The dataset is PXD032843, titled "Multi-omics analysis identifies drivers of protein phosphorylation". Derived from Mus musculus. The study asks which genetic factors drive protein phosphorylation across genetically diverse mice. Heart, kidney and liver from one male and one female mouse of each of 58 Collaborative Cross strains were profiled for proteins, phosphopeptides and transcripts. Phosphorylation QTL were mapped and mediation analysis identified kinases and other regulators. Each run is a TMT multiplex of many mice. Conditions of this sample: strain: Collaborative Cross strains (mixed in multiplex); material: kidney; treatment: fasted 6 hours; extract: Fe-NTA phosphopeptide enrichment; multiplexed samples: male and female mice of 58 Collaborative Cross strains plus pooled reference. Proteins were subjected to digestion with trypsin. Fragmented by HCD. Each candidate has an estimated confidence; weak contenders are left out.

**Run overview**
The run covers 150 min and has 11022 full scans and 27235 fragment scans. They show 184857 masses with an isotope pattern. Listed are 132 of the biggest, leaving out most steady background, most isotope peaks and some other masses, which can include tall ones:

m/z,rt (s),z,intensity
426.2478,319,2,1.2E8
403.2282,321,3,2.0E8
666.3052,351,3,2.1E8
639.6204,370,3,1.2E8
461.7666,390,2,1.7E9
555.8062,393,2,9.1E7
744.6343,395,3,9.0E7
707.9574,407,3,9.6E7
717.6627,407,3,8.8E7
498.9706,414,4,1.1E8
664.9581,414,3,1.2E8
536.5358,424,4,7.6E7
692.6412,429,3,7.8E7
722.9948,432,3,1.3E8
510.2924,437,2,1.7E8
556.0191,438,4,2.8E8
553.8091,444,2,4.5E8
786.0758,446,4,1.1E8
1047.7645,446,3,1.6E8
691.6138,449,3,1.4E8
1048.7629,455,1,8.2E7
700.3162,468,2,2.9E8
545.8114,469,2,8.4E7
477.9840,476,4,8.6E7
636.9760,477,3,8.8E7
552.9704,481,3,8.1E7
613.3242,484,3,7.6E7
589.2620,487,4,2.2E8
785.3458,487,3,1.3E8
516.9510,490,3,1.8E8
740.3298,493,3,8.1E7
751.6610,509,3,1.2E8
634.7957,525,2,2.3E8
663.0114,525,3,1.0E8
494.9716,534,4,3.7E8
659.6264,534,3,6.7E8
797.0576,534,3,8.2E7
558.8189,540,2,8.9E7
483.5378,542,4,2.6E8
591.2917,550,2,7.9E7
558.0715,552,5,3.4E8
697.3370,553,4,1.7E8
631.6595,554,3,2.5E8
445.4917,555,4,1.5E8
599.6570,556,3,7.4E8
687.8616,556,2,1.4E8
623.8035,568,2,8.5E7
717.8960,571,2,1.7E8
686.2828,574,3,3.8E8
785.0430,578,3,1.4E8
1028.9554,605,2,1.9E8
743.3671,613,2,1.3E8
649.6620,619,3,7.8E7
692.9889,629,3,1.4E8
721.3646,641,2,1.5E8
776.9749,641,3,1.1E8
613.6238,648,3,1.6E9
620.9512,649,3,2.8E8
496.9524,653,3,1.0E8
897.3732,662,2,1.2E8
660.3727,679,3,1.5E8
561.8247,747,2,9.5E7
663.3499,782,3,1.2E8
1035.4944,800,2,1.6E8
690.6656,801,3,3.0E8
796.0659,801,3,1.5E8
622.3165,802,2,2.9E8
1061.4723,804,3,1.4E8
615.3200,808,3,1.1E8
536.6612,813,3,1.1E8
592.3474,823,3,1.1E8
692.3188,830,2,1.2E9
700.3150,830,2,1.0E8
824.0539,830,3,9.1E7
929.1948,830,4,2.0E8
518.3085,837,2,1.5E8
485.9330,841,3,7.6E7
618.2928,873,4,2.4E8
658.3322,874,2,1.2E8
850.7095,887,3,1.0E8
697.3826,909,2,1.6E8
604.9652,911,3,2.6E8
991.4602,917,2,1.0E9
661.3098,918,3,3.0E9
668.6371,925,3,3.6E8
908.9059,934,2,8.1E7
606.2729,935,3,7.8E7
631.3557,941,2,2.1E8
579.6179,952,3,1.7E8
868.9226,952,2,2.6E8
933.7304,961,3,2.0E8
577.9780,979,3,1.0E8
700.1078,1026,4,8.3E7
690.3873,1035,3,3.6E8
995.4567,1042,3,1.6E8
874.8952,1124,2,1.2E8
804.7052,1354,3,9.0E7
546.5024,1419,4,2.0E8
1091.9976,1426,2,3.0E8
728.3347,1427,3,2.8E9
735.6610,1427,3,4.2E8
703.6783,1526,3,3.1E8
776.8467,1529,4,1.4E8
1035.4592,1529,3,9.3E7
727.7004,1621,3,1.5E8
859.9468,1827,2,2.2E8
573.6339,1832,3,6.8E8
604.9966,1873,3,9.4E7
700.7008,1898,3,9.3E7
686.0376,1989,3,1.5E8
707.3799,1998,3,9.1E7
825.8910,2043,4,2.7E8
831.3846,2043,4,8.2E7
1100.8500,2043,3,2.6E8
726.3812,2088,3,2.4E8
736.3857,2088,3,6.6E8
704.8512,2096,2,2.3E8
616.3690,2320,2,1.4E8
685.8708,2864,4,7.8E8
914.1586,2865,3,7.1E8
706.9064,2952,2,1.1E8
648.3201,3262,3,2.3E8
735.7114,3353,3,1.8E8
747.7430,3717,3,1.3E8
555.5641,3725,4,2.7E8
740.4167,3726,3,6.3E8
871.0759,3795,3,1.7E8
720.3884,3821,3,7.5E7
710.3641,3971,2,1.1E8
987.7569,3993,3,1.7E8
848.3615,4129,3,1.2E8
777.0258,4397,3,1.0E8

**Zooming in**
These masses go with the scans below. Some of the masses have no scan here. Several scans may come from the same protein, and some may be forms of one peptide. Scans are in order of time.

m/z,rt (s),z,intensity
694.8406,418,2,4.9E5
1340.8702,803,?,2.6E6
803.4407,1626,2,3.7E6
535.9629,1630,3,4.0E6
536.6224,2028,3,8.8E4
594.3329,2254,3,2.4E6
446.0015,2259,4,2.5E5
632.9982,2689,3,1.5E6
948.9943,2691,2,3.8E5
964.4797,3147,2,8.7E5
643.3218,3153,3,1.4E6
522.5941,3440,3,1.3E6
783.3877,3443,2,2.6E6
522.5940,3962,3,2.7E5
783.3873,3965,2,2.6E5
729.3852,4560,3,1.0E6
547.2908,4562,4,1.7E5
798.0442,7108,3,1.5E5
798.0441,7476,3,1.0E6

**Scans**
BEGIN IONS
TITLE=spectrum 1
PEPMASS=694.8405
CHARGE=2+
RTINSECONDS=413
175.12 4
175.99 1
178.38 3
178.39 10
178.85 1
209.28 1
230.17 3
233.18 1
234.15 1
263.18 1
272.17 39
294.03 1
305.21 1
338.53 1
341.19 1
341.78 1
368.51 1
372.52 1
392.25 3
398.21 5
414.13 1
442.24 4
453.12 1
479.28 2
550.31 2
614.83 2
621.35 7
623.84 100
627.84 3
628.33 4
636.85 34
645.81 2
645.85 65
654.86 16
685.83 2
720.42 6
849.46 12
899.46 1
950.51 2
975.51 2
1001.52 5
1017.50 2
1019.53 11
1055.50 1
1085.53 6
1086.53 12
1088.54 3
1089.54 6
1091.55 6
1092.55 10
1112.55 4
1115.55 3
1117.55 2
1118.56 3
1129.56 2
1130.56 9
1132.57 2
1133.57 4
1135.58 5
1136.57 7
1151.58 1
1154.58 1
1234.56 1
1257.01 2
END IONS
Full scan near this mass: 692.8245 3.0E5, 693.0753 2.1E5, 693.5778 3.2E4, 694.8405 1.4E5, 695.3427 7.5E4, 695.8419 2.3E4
Identified fragments: {"y1": 175.12, "y2": 272.17, "cleaved tag": 305.21, "y3-H3PO4": 341.19, "b1": 392.25, "y4-H3PO4": 442.24, "b2": 479.28, "b3": 550.31, "b4": 621.35, "p-H3PO4++": 645.85, "p-H2O++": 685.83, "b5": 720.42, "b6": 849.46, "y9-H3PO4": 899.46, "b7": 950.51, "b8-H3PO4": 1019.53}
Assignment: (tmtpro)-SSAAVETS(ph)PR
Conf.: 99%
Protein: Pleckstrin homology domain-containing family G member 3 (Plekhg3, Q4VAC9)

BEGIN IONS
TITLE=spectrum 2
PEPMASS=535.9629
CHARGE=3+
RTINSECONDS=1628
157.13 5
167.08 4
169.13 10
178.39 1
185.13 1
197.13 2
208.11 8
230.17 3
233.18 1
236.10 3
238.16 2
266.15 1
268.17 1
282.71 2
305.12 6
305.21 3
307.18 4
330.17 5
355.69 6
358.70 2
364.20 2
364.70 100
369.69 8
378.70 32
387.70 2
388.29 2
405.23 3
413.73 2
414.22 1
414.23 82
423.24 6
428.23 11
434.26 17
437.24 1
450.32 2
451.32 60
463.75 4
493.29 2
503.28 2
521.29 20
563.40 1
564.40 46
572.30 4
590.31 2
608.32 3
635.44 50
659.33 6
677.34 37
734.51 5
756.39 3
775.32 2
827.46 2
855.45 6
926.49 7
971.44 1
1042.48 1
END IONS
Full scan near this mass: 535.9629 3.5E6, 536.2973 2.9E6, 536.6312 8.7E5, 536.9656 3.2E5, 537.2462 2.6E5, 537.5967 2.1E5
Identified fragments: {"int(AL-CO)": 157.13, "int(PV-CO)": 169.13, "int(AL)": 185.13, "int(PV)": 197.13, "int(PVA)": 268.17, "y2++": 282.71, "cleaved tag": 305.21, "b1": 434.26, "y1": 451.32, "a2": 493.29, "b2-H2O": 503.28, "b2": 521.29, "y2": 564.40, "b3-H2O": 590.31, "b3": 608.32, "y3": 635.44, "b4-H3PO4": 677.34, "y4": 734.51, "b4": 775.32, "b6": 971.44, "b7": 1042.48}
Assignment: (tmtpro)-ESSS(ph)PVALK(tmtpro)
Conf.: 95%
Protein: Pleckstrin homology domain-containing family G member 3 (Plekhg3, Q4VAC9)

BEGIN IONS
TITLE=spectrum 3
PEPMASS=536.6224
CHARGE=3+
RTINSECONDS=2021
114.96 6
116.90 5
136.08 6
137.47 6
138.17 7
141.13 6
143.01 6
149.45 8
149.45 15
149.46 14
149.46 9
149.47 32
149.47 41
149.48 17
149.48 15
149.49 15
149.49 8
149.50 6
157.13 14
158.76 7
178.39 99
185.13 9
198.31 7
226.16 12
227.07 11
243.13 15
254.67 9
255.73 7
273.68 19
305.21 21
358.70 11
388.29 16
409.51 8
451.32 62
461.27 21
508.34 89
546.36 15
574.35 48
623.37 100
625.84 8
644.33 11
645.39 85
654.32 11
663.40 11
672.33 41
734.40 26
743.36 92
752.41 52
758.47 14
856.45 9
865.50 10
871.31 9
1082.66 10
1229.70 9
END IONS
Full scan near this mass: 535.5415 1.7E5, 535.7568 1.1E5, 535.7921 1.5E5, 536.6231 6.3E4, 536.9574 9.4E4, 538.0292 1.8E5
Identified fragments: {"int(LA-CO)": 157.13, "int(LA)": 185.13, "y1++": 226.16, "int(IE)": 243.13, "y2++": 254.67, "cleaved tag": 305.21, "y1": 451.32, "b2-H3PO4": 461.27, "y2": 508.34, "b3-H3PO4": 574.35, "y3": 623.37, "a3": 644.33, "b4-H3PO4": 645.39, "b3-H2O": 654.32, "b3": 672.33, "y4-H2O": 734.40, "b4": 743.36, "y4": 752.41, "b5-H3PO4": 758.47, "b5": 856.45, "y5": 865.50}
Assignment: (tmtpro)-S(ph)SLAIEDGK(tmtpro)
Conf.: 65%
Not ruled out: (tmtpro)-SS(ph)LAIEDGK(tmtpro) (35%)
The peaks do not settle the modification site.
Protein: Pleckstrin homology domain-containing family G member 3 (Plekhg3, Q4VAC9)

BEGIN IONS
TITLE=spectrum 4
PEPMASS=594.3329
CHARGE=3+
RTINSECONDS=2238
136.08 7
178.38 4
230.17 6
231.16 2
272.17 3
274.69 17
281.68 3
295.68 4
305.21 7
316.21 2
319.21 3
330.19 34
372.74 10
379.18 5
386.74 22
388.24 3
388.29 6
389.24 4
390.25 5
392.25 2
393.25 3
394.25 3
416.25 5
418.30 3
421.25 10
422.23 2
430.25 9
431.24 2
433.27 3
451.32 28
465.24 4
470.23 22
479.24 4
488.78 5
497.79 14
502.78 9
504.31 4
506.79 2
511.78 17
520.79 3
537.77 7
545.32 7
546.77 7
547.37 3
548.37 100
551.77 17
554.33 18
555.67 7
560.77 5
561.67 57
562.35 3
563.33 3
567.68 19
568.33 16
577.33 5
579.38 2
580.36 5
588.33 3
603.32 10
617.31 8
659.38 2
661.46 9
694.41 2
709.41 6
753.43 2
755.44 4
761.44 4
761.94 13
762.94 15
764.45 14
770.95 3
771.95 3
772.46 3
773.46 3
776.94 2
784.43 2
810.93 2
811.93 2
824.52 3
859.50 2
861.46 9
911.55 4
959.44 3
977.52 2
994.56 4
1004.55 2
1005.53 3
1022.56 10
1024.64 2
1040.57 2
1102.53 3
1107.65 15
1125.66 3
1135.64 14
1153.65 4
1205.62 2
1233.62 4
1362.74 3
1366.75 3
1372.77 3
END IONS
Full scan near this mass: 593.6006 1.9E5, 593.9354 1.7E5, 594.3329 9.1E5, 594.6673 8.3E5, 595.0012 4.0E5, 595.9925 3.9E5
Identified fragments: {"imm Y": 136.08, "b1++": 231.16, "y2++": 274.69, "b2++": 295.68, "cleaved tag": 305.21, "b3-H3PO4++": 330.19, "b3++": 379.18, "b4-H3PO4++": 386.74, "b5-H3PO4++": 430.25, "y1": 451.32, "b5-H2O++": 470.23, "b5++": 479.24, "y6-NH3++": 504.31, "b6-H3PO4++": 511.78, "y2": 548.37, "b6-H2O++": 551.77, "b6++": 560.77, "p-H3PO4+++": 561.67, "b7-H3PO4++": 568.33, "p-H2O+++": 588.33, "b7++": 617.31, "b3-H3PO4": 659.38, "y3": 661.46, "b4-H3PO4": 772.46, "y4": 824.52, "b5-H3PO4": 859.50, "y5": 911.55, "b6-H3PO4": 1022.56, "y6": 1024.64, "b6-H2O": 1102.53, "b7-H3PO4": 1135.64, "a7": 1205.62, "b7": 1233.62}
Assignment: (tmtpro)-RES(ph)LSYIPK(tmtpro)
Conf.: 99%
Protein: Pleckstrin homology domain-containing family G member 3 (Plekhg3, Q4VAC9)

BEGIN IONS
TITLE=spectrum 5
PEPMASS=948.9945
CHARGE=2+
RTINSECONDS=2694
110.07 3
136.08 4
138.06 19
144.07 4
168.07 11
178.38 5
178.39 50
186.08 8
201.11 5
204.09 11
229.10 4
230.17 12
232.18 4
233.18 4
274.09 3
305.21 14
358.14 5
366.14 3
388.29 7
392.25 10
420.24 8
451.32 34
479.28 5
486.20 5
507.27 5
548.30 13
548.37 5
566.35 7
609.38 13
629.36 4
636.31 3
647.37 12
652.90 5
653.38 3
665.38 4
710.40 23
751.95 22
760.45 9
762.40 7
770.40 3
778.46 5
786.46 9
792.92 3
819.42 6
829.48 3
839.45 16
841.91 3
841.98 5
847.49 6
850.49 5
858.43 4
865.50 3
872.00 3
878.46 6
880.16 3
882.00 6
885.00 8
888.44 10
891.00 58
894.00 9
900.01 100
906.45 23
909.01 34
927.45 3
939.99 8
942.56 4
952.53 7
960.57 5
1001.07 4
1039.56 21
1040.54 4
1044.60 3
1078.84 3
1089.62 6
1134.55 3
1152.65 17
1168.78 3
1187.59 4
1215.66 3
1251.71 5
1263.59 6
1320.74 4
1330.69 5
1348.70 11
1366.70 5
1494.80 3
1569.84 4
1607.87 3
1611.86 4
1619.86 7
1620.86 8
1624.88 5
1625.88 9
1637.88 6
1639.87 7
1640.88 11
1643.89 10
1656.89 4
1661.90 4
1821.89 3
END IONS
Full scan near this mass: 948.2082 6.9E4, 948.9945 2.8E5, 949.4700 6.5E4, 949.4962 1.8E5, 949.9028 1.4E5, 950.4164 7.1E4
Identified fragments: {"cleaved tag": 305.21, "b1": 392.25, "y1": 451.32, "b2": 479.28, "b3-H3PO4": 548.30, "y2": 566.35, "b4-H3PO4": 647.37, "y3": 653.38, "y4": 710.40, "b5-H3PO4": 760.45, "y5": 839.45, "b6-H3PO4": 847.49, "b5": 858.43, "p-H3PO4++": 900.01, "b6-H2O": 927.45, "p-H2O++": 939.99, "y6": 952.53, "b7-H3PO4": 960.57, "y7": 1039.56, "b7-H2O": 1040.54, "b8-H3PO4": 1089.62, "y8": 1152.65, "b8": 1187.59, "y9": 1251.71, "y10-H3PO4": 1320.74, "b11-H3PO4": 1348.70}
Assignment: (tmtpro)-SSS(ph)VLSLEGSDK(tmtpro)
Conf.: 98%
Protein: Pleckstrin homology domain-containing family G member 3 (Plekhg3, Q4VAC9)

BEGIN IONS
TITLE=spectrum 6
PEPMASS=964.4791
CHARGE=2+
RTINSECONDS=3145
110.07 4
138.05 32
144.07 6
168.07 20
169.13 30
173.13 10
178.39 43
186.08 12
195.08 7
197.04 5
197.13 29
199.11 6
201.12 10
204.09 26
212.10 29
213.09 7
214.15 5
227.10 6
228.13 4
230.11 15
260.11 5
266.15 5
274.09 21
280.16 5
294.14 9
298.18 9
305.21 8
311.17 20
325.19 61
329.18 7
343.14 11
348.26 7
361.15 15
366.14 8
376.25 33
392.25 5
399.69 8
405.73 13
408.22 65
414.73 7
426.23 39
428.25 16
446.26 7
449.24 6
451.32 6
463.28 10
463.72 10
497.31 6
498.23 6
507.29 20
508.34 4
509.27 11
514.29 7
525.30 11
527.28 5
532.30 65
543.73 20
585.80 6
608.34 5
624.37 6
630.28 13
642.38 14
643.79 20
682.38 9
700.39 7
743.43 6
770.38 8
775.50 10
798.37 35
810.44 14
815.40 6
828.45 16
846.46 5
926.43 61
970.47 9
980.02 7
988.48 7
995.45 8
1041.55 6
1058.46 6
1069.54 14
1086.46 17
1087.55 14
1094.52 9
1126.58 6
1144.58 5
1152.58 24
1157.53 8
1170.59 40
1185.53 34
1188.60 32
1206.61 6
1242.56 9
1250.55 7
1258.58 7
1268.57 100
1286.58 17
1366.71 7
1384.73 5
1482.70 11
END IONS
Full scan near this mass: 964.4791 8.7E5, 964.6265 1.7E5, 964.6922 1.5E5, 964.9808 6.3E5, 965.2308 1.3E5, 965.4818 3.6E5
Identified fragments: {"int(VTP-H2O)": 280.16, "int(VTP)": 298.18, "cleaved tag": 305.21, "int(VQT-H2O)": 311.17, "int(PVQ)": 325.19, "int(VQT)": 329.18, "int(C(cam)VT-H2O)": 343.14, "a1": 348.26, "int(C(cam)VT)": 361.15, "b1": 376.25, "int(TPVQ)": 426.23, "y4-H2O": 428.25, "y4": 446.26, "b2": 463.28, "int(PVQTV)": 525.30, "b3-H3PO4": 532.30, "y6-H2O": 624.37, "b3": 630.28, "y6": 642.38, "b5-H3PO4": 700.39, "y7": 743.43, "a5": 770.38, "b5": 798.37, "b6-H3PO4": 828.45, "b6": 926.43, "b7-H3PO4": 988.48, "a7": 1058.46, "b7": 1086.46, "b8-H3PO4": 1087.55, "a8": 1157.53, "b8": 1185.53, "b9-H3PO4": 1188.60, "a9": 1258.58, "b9-H2O": 1268.57, "b9": 1286.58, "b11-H3PO4": 1384.73, "b11": 1482.70}
Assignment: (tmtpro)-ASS(ph)PAQC(cam)VTPVQTVV
Conf.: 98%
Protein: Phosphatidylinositol-3,5-bisphosphate 3-phosphatase MTMR2 (Mtmr2, Q9Z2D1)

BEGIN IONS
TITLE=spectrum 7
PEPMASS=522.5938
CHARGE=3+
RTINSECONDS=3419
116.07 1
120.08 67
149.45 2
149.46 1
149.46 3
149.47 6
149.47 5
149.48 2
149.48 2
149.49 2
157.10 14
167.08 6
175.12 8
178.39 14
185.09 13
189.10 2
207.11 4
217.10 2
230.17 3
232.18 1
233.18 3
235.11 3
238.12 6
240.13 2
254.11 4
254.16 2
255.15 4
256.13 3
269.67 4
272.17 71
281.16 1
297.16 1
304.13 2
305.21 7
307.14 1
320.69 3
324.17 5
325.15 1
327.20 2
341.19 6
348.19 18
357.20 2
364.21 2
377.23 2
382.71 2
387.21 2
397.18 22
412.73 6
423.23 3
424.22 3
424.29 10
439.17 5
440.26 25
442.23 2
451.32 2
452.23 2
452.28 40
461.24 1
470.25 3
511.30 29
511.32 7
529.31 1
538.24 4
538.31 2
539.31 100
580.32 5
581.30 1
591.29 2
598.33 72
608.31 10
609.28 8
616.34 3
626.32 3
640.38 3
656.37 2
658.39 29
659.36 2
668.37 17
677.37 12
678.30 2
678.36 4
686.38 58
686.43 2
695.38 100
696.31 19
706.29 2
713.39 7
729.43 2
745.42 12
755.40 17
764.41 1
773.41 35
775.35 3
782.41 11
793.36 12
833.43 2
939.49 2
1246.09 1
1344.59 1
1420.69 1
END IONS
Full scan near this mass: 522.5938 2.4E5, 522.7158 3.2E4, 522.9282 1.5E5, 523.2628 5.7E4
Identified fragments: {"imm F": 120.08, "int(SP-CO)": 157.10, "int(SP-H2O)": 167.08, "y1": 175.12, "int(SP)": 185.09, "int(SF-CO)": 207.11, "int(SF-H2O)": 217.10, "int(SF)": 235.11, "int(PSA-H2O)": 238.12, "y2-H2O": 254.16, "y2-NH3": 255.15, "int(PSA)": 256.13, "y2": 272.17, "cleaved tag": 305.21, "y3-H3PO4": 341.19, "y7-H3PO4++": 348.19, "y7++": 397.18, "a1": 424.29, "y3": 439.17, "y4-H3PO4": 440.26, "b1": 452.28, "y5-H3PO4": 511.30, "a2": 511.32, "y4": 538.24, "b2": 539.31, "y6-H3PO4": 598.33, "y5": 609.28, "a3": 658.39, "b3-H2O": 668.37, "y6-H2O": 678.30, "b3": 686.38, "y7-H3PO4": 695.38, "y6": 696.31, "a4": 745.42, "b4-H2O": 755.40, "b4": 773.41, "y7-H2O": 775.35, "y8-H3PO4": 782.41, "y7": 793.36, "b6-H2O": 939.49}
Assignment: (tmtpro)-FSFSPSAVS(ph)PR
Conf.: 99%
Protein: Pleckstrin homology domain-containing family G member 3 (Plekhg3, Q4VAC9)

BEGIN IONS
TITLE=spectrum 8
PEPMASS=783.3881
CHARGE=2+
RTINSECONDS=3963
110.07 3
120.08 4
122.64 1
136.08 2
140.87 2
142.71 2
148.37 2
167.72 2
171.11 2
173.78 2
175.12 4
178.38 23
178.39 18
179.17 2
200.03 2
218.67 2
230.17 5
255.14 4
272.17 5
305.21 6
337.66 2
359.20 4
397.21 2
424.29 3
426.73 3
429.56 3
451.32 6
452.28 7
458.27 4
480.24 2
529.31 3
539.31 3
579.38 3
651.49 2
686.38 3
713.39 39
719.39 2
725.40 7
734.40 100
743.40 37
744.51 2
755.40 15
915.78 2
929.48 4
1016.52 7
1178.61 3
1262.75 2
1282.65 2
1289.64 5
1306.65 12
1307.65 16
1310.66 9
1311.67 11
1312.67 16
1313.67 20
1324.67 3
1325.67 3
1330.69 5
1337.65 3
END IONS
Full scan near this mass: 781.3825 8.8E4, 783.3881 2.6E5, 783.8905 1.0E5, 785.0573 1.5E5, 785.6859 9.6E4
Same neutral mass as scan 7, at another charge, but 9 min later. A modification may sit on another residue here, which would move the fragments between the two sites. Recurring here: scan 7's b1, b2, b3, y1 and y2.
Identified fragments: {"imm F": 120.08, "int(AV)": 171.11, "y1": 175.12, "y2-NH3": 255.14, "y2": 272.17, "cleaved tag": 305.21, "y3": 359.20, "a1": 424.29, "b1": 452.28, "y4": 458.27, "y5": 529.31, "b2": 539.31, "b3": 686.38, "y7": 713.39, "p-H3PO4++": 734.40, "b4-H3PO4": 755.40, "y9-H3PO4": 929.48, "y10-H3PO4": 1016.52}
Assignment: (tmtpro)-FSFS(ph)PSAVSPR
Conf.: 99%
Protein: Pleckstrin homology domain-containing family G member 3 (Plekhg3, Q4VAC9)

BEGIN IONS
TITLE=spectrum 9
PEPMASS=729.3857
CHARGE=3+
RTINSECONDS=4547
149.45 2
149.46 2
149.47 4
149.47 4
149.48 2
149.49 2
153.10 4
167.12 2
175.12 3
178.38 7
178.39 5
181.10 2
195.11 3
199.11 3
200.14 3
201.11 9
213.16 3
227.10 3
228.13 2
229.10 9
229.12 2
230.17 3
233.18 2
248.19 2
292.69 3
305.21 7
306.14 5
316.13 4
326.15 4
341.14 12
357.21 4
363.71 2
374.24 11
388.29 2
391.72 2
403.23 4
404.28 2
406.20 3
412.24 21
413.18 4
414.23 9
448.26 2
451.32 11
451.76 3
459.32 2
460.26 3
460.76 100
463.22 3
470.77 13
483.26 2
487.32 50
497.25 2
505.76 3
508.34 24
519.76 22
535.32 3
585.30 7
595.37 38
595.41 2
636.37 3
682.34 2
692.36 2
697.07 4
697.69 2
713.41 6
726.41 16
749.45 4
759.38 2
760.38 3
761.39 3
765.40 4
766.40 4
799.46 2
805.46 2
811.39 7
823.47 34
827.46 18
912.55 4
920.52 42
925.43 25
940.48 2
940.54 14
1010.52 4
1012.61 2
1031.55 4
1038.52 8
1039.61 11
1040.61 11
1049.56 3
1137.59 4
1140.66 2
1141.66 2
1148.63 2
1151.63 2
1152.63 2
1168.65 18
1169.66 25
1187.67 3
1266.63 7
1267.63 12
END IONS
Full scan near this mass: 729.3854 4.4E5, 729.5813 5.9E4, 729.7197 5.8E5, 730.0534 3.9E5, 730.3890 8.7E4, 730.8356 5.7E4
Identified fragments: {"int(PP-CO)": 167.12, "int(PP)": 195.11, "int(PE-CO)": 199.11, "int(NI-CO)": 200.14, "int(PM-CO)": 201.11, "int(IV)": 213.16, "int(PE)": 227.10, "int(NI)": 228.13, "int(PM)": 229.10, "int(VE)": 229.12, "cleaved tag": 305.21, "int(PMS)": 316.13, "int(PPM)": 326.15, "int(PEN)": 341.14, "y4++": 363.71, "y5-H2O++": 403.23, "y5++": 412.24, "int(PPMS)": 413.18, "y1": 451.32, "y6-H2O++": 451.76, "y6++": 460.76, "b2-H3PO4": 487.32, "y2": 508.34, "b2": 585.30, "y3": 595.37, "int(PENIVE)": 682.34, "b4-H3PO4": 713.41, "y4": 726.41, "y5-H2O": 805.46, "b4": 811.39, "y5": 823.47, "b5-H3PO4": 827.46, "y6": 920.52, "b5": 925.43, "b6-H3PO4": 940.54, "a6": 1010.52, "y7-H2O": 1031.55, "b6": 1038.52, "b7-H3PO4": 1039.61, "b7-H3PO4 M+1": 1040.61, "y7": 1049.56, "b7": 1137.59, "y8": 1148.63, "b8-H3PO4": 1168.65, "b8-H3PO4 M+1": 1169.66, "b8": 1266.63}
Assignment: (tmtpro)-S(ph)LPENIVEPPMSGK(tmtpro)
Conf.: 99%
Protein: Pleckstrin homology domain-containing family G member 3 (Plekhg3, Q4VAC9)

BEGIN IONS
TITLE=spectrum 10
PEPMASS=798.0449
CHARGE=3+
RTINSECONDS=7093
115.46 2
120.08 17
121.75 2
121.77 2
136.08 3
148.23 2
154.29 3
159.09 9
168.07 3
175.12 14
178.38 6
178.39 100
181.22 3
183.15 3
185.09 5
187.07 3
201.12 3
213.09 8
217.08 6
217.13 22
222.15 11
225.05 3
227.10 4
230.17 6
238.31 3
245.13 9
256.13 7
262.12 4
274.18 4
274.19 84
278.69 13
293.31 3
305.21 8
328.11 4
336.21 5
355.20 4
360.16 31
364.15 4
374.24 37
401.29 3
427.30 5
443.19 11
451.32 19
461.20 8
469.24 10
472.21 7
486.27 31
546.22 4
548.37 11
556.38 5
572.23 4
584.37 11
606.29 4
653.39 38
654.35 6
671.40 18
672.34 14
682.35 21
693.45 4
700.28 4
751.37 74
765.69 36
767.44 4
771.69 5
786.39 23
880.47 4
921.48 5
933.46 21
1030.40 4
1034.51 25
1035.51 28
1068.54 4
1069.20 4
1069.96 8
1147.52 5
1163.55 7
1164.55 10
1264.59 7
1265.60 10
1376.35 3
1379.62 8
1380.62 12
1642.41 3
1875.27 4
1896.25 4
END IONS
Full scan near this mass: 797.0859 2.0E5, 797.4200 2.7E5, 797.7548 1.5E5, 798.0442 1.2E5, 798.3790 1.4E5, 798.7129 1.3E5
Identified fragments: {"imm F": 120.08, "imm W": 159.09, "y1": 175.12, "int(SP)": 185.09, "int(LS)": 201.12, "int(PD)": 213.09, "int(DT)": 217.08, "int(PF-CO)": 217.13, "int(PF)": 245.13, "int(FN)": 262.12, "y2": 274.19, "cleaved tag": 305.21, "int(PFD)": 360.16, "int(FDT)": 364.15, "int(PFDT)": 461.20, "y4-NH3": 469.24, "b1": 472.21, "y4": 486.27, "b3-H3PO4": 584.37, "a3": 654.35, "b4-H3PO4": 671.40, "y5": 672.34, "b3": 682.35, "b4-H2O": 751.37, "y6": 786.39, "y7": 933.46, "y8": 1034.51, "y8 M+1": 1035.51, "y9": 1163.55, "y9 M+1": 1164.55, "y10": 1264.59, "y10 M+1": 1265.60, "y11": 1379.62, "y11 M+1": 1380.62}
Assignment: (tmtpro)-S(ph)PLSPFDTETFNWPDVR
Conf.: 99%
Protein: Pleckstrin homology domain-containing family G member 3 (Plekhg3, Q4VAC9)

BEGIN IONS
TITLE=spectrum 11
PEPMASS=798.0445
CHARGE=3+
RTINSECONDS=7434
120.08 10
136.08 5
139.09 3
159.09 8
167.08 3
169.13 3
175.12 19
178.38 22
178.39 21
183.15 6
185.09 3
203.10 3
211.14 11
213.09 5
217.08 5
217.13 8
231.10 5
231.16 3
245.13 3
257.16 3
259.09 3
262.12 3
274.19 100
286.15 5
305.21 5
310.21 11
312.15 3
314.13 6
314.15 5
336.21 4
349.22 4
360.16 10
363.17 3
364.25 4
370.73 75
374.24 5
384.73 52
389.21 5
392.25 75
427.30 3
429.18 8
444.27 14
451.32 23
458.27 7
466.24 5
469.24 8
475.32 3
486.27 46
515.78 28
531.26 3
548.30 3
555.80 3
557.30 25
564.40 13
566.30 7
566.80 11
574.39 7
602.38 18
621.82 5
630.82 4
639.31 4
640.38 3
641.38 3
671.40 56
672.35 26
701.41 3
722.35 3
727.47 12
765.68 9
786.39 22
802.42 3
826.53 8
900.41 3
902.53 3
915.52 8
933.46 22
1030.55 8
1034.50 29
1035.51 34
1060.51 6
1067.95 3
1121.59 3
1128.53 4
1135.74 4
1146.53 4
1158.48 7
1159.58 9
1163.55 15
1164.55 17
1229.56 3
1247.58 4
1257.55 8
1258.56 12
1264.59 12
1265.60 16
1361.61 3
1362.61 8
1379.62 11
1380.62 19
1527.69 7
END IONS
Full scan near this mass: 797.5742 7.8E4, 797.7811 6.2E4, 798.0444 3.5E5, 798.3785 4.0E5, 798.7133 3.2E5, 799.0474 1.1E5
The same precursor as scan 10, but 6 min later. A modification may sit on another residue here, which would move the fragments between the two sites. Recurring here: that scan's y4, y5, y6, y7, y8, y9, y10 and y11.
Identified fragments: {"imm F": 120.08, "imm W": 159.09, "y1": 175.12, "int(PL-CO)": 183.15, "int(PD-CO)": 185.09, "int(TE-CO)": 203.10, "int(PL)": 211.14, "int(PD)": 213.09, "int(DT)": 217.08, "int(PF-CO)": 217.13, "int(TE)": 231.10, "int(PF)": 245.13, "y2-NH3": 257.16, "int(FN)": 262.12, "y2": 274.19, "cleaved tag": 305.21, "int(PDV)": 312.15, "int(PFD)": 360.16, "int(TFN)": 363.17, "a1": 364.25, "y3": 389.21, "b1": 392.25, "y4-NH3": 469.24, "y4": 486.27, "a3": 574.39, "b3": 602.38, "b4-H3PO4": 671.40, "y5": 672.35, "y6": 786.39, "b6-H3PO4": 915.52, "y7": 933.46, "b7-H3PO4": 1030.55, "y8": 1034.50, "y8 M+1": 1035.51, "b7": 1128.53, "y9": 1163.55, "y9 M+1": 1164.55, "y10-NH3": 1247.58, "y10": 1264.59, "y10 M+1": 1265.60, "y11-H2O": 1361.61, "y11": 1379.62}
Assignment: (tmtpro)-SPLS(ph)PFDTETFNWPDVR
Conf.: 99%
Protein: Pleckstrin homology domain-containing family G member 3 (Plekhg3, Q4VAC9)

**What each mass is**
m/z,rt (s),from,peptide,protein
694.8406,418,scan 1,(tmtpro)-SSAAVETS(ph)PR,Plekhg3
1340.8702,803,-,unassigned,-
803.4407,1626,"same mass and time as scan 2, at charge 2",(tmtpro)-ESSS(ph)PVALK(tmtpro),Plekhg3
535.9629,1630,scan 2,(tmtpro)-ESSS(ph)PVALK(tmtpro),Plekhg3
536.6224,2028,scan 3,(tmtpro)-S(ph)SLAIEDGK(tmtpro) (site uncertain),Plekhg3
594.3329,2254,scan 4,(tmtpro)-RES(ph)LSYIPK(tmtpro),Plekhg3
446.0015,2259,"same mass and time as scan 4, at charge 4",(tmtpro)-RES(ph)LSYIPK(tmtpro),Plekhg3
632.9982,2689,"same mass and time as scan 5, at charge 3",(tmtpro)-SSS(ph)VLSLEGSDK(tmtpro),Plekhg3
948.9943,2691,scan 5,(tmtpro)-SSS(ph)VLSLEGSDK(tmtpro),Plekhg3
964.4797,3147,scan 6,(tmtpro)-ASS(ph)PAQC(cam)VTPVQTVV,Mtmr2
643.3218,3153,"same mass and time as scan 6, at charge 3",(tmtpro)-ASS(ph)PAQC(cam)VTPVQTVV,Mtmr2
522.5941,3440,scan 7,(tmtpro)-FSFSPSAVS(ph)PR,Plekhg3
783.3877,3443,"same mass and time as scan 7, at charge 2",(tmtpro)-FSFSPSAVS(ph)PR,Plekhg3
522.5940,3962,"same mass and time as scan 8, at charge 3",(tmtpro)-FSFS(ph)PSAVSPR,Plekhg3
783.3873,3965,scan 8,(tmtpro)-FSFS(ph)PSAVSPR,Plekhg3
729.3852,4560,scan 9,(tmtpro)-S(ph)LPENIVEPPMSGK(tmtpro),Plekhg3
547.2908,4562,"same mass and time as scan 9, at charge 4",(tmtpro)-S(ph)LPENIVEPPMSGK(tmtpro),Plekhg3
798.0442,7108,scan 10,(tmtpro)-S(ph)PLSPFDTETFNWPDVR,Plekhg3
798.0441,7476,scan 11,(tmtpro)-SPLS(ph)PFDTETFNWPDVR,Plekhg3

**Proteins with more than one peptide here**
- Scans 1, 2, 3, 4, 5, 7, 8, 9, 10 and 11: 8 peptides of Pleckstrin homology domain-containing family G member 3 (Plekhg3, Q4VAC9). These scans cover residues 736-744, 757-768, 860-868, 1122-1131, 1133-1143, 1155-1171, 1201-1214 and 1288-1296 of its 1341 residues.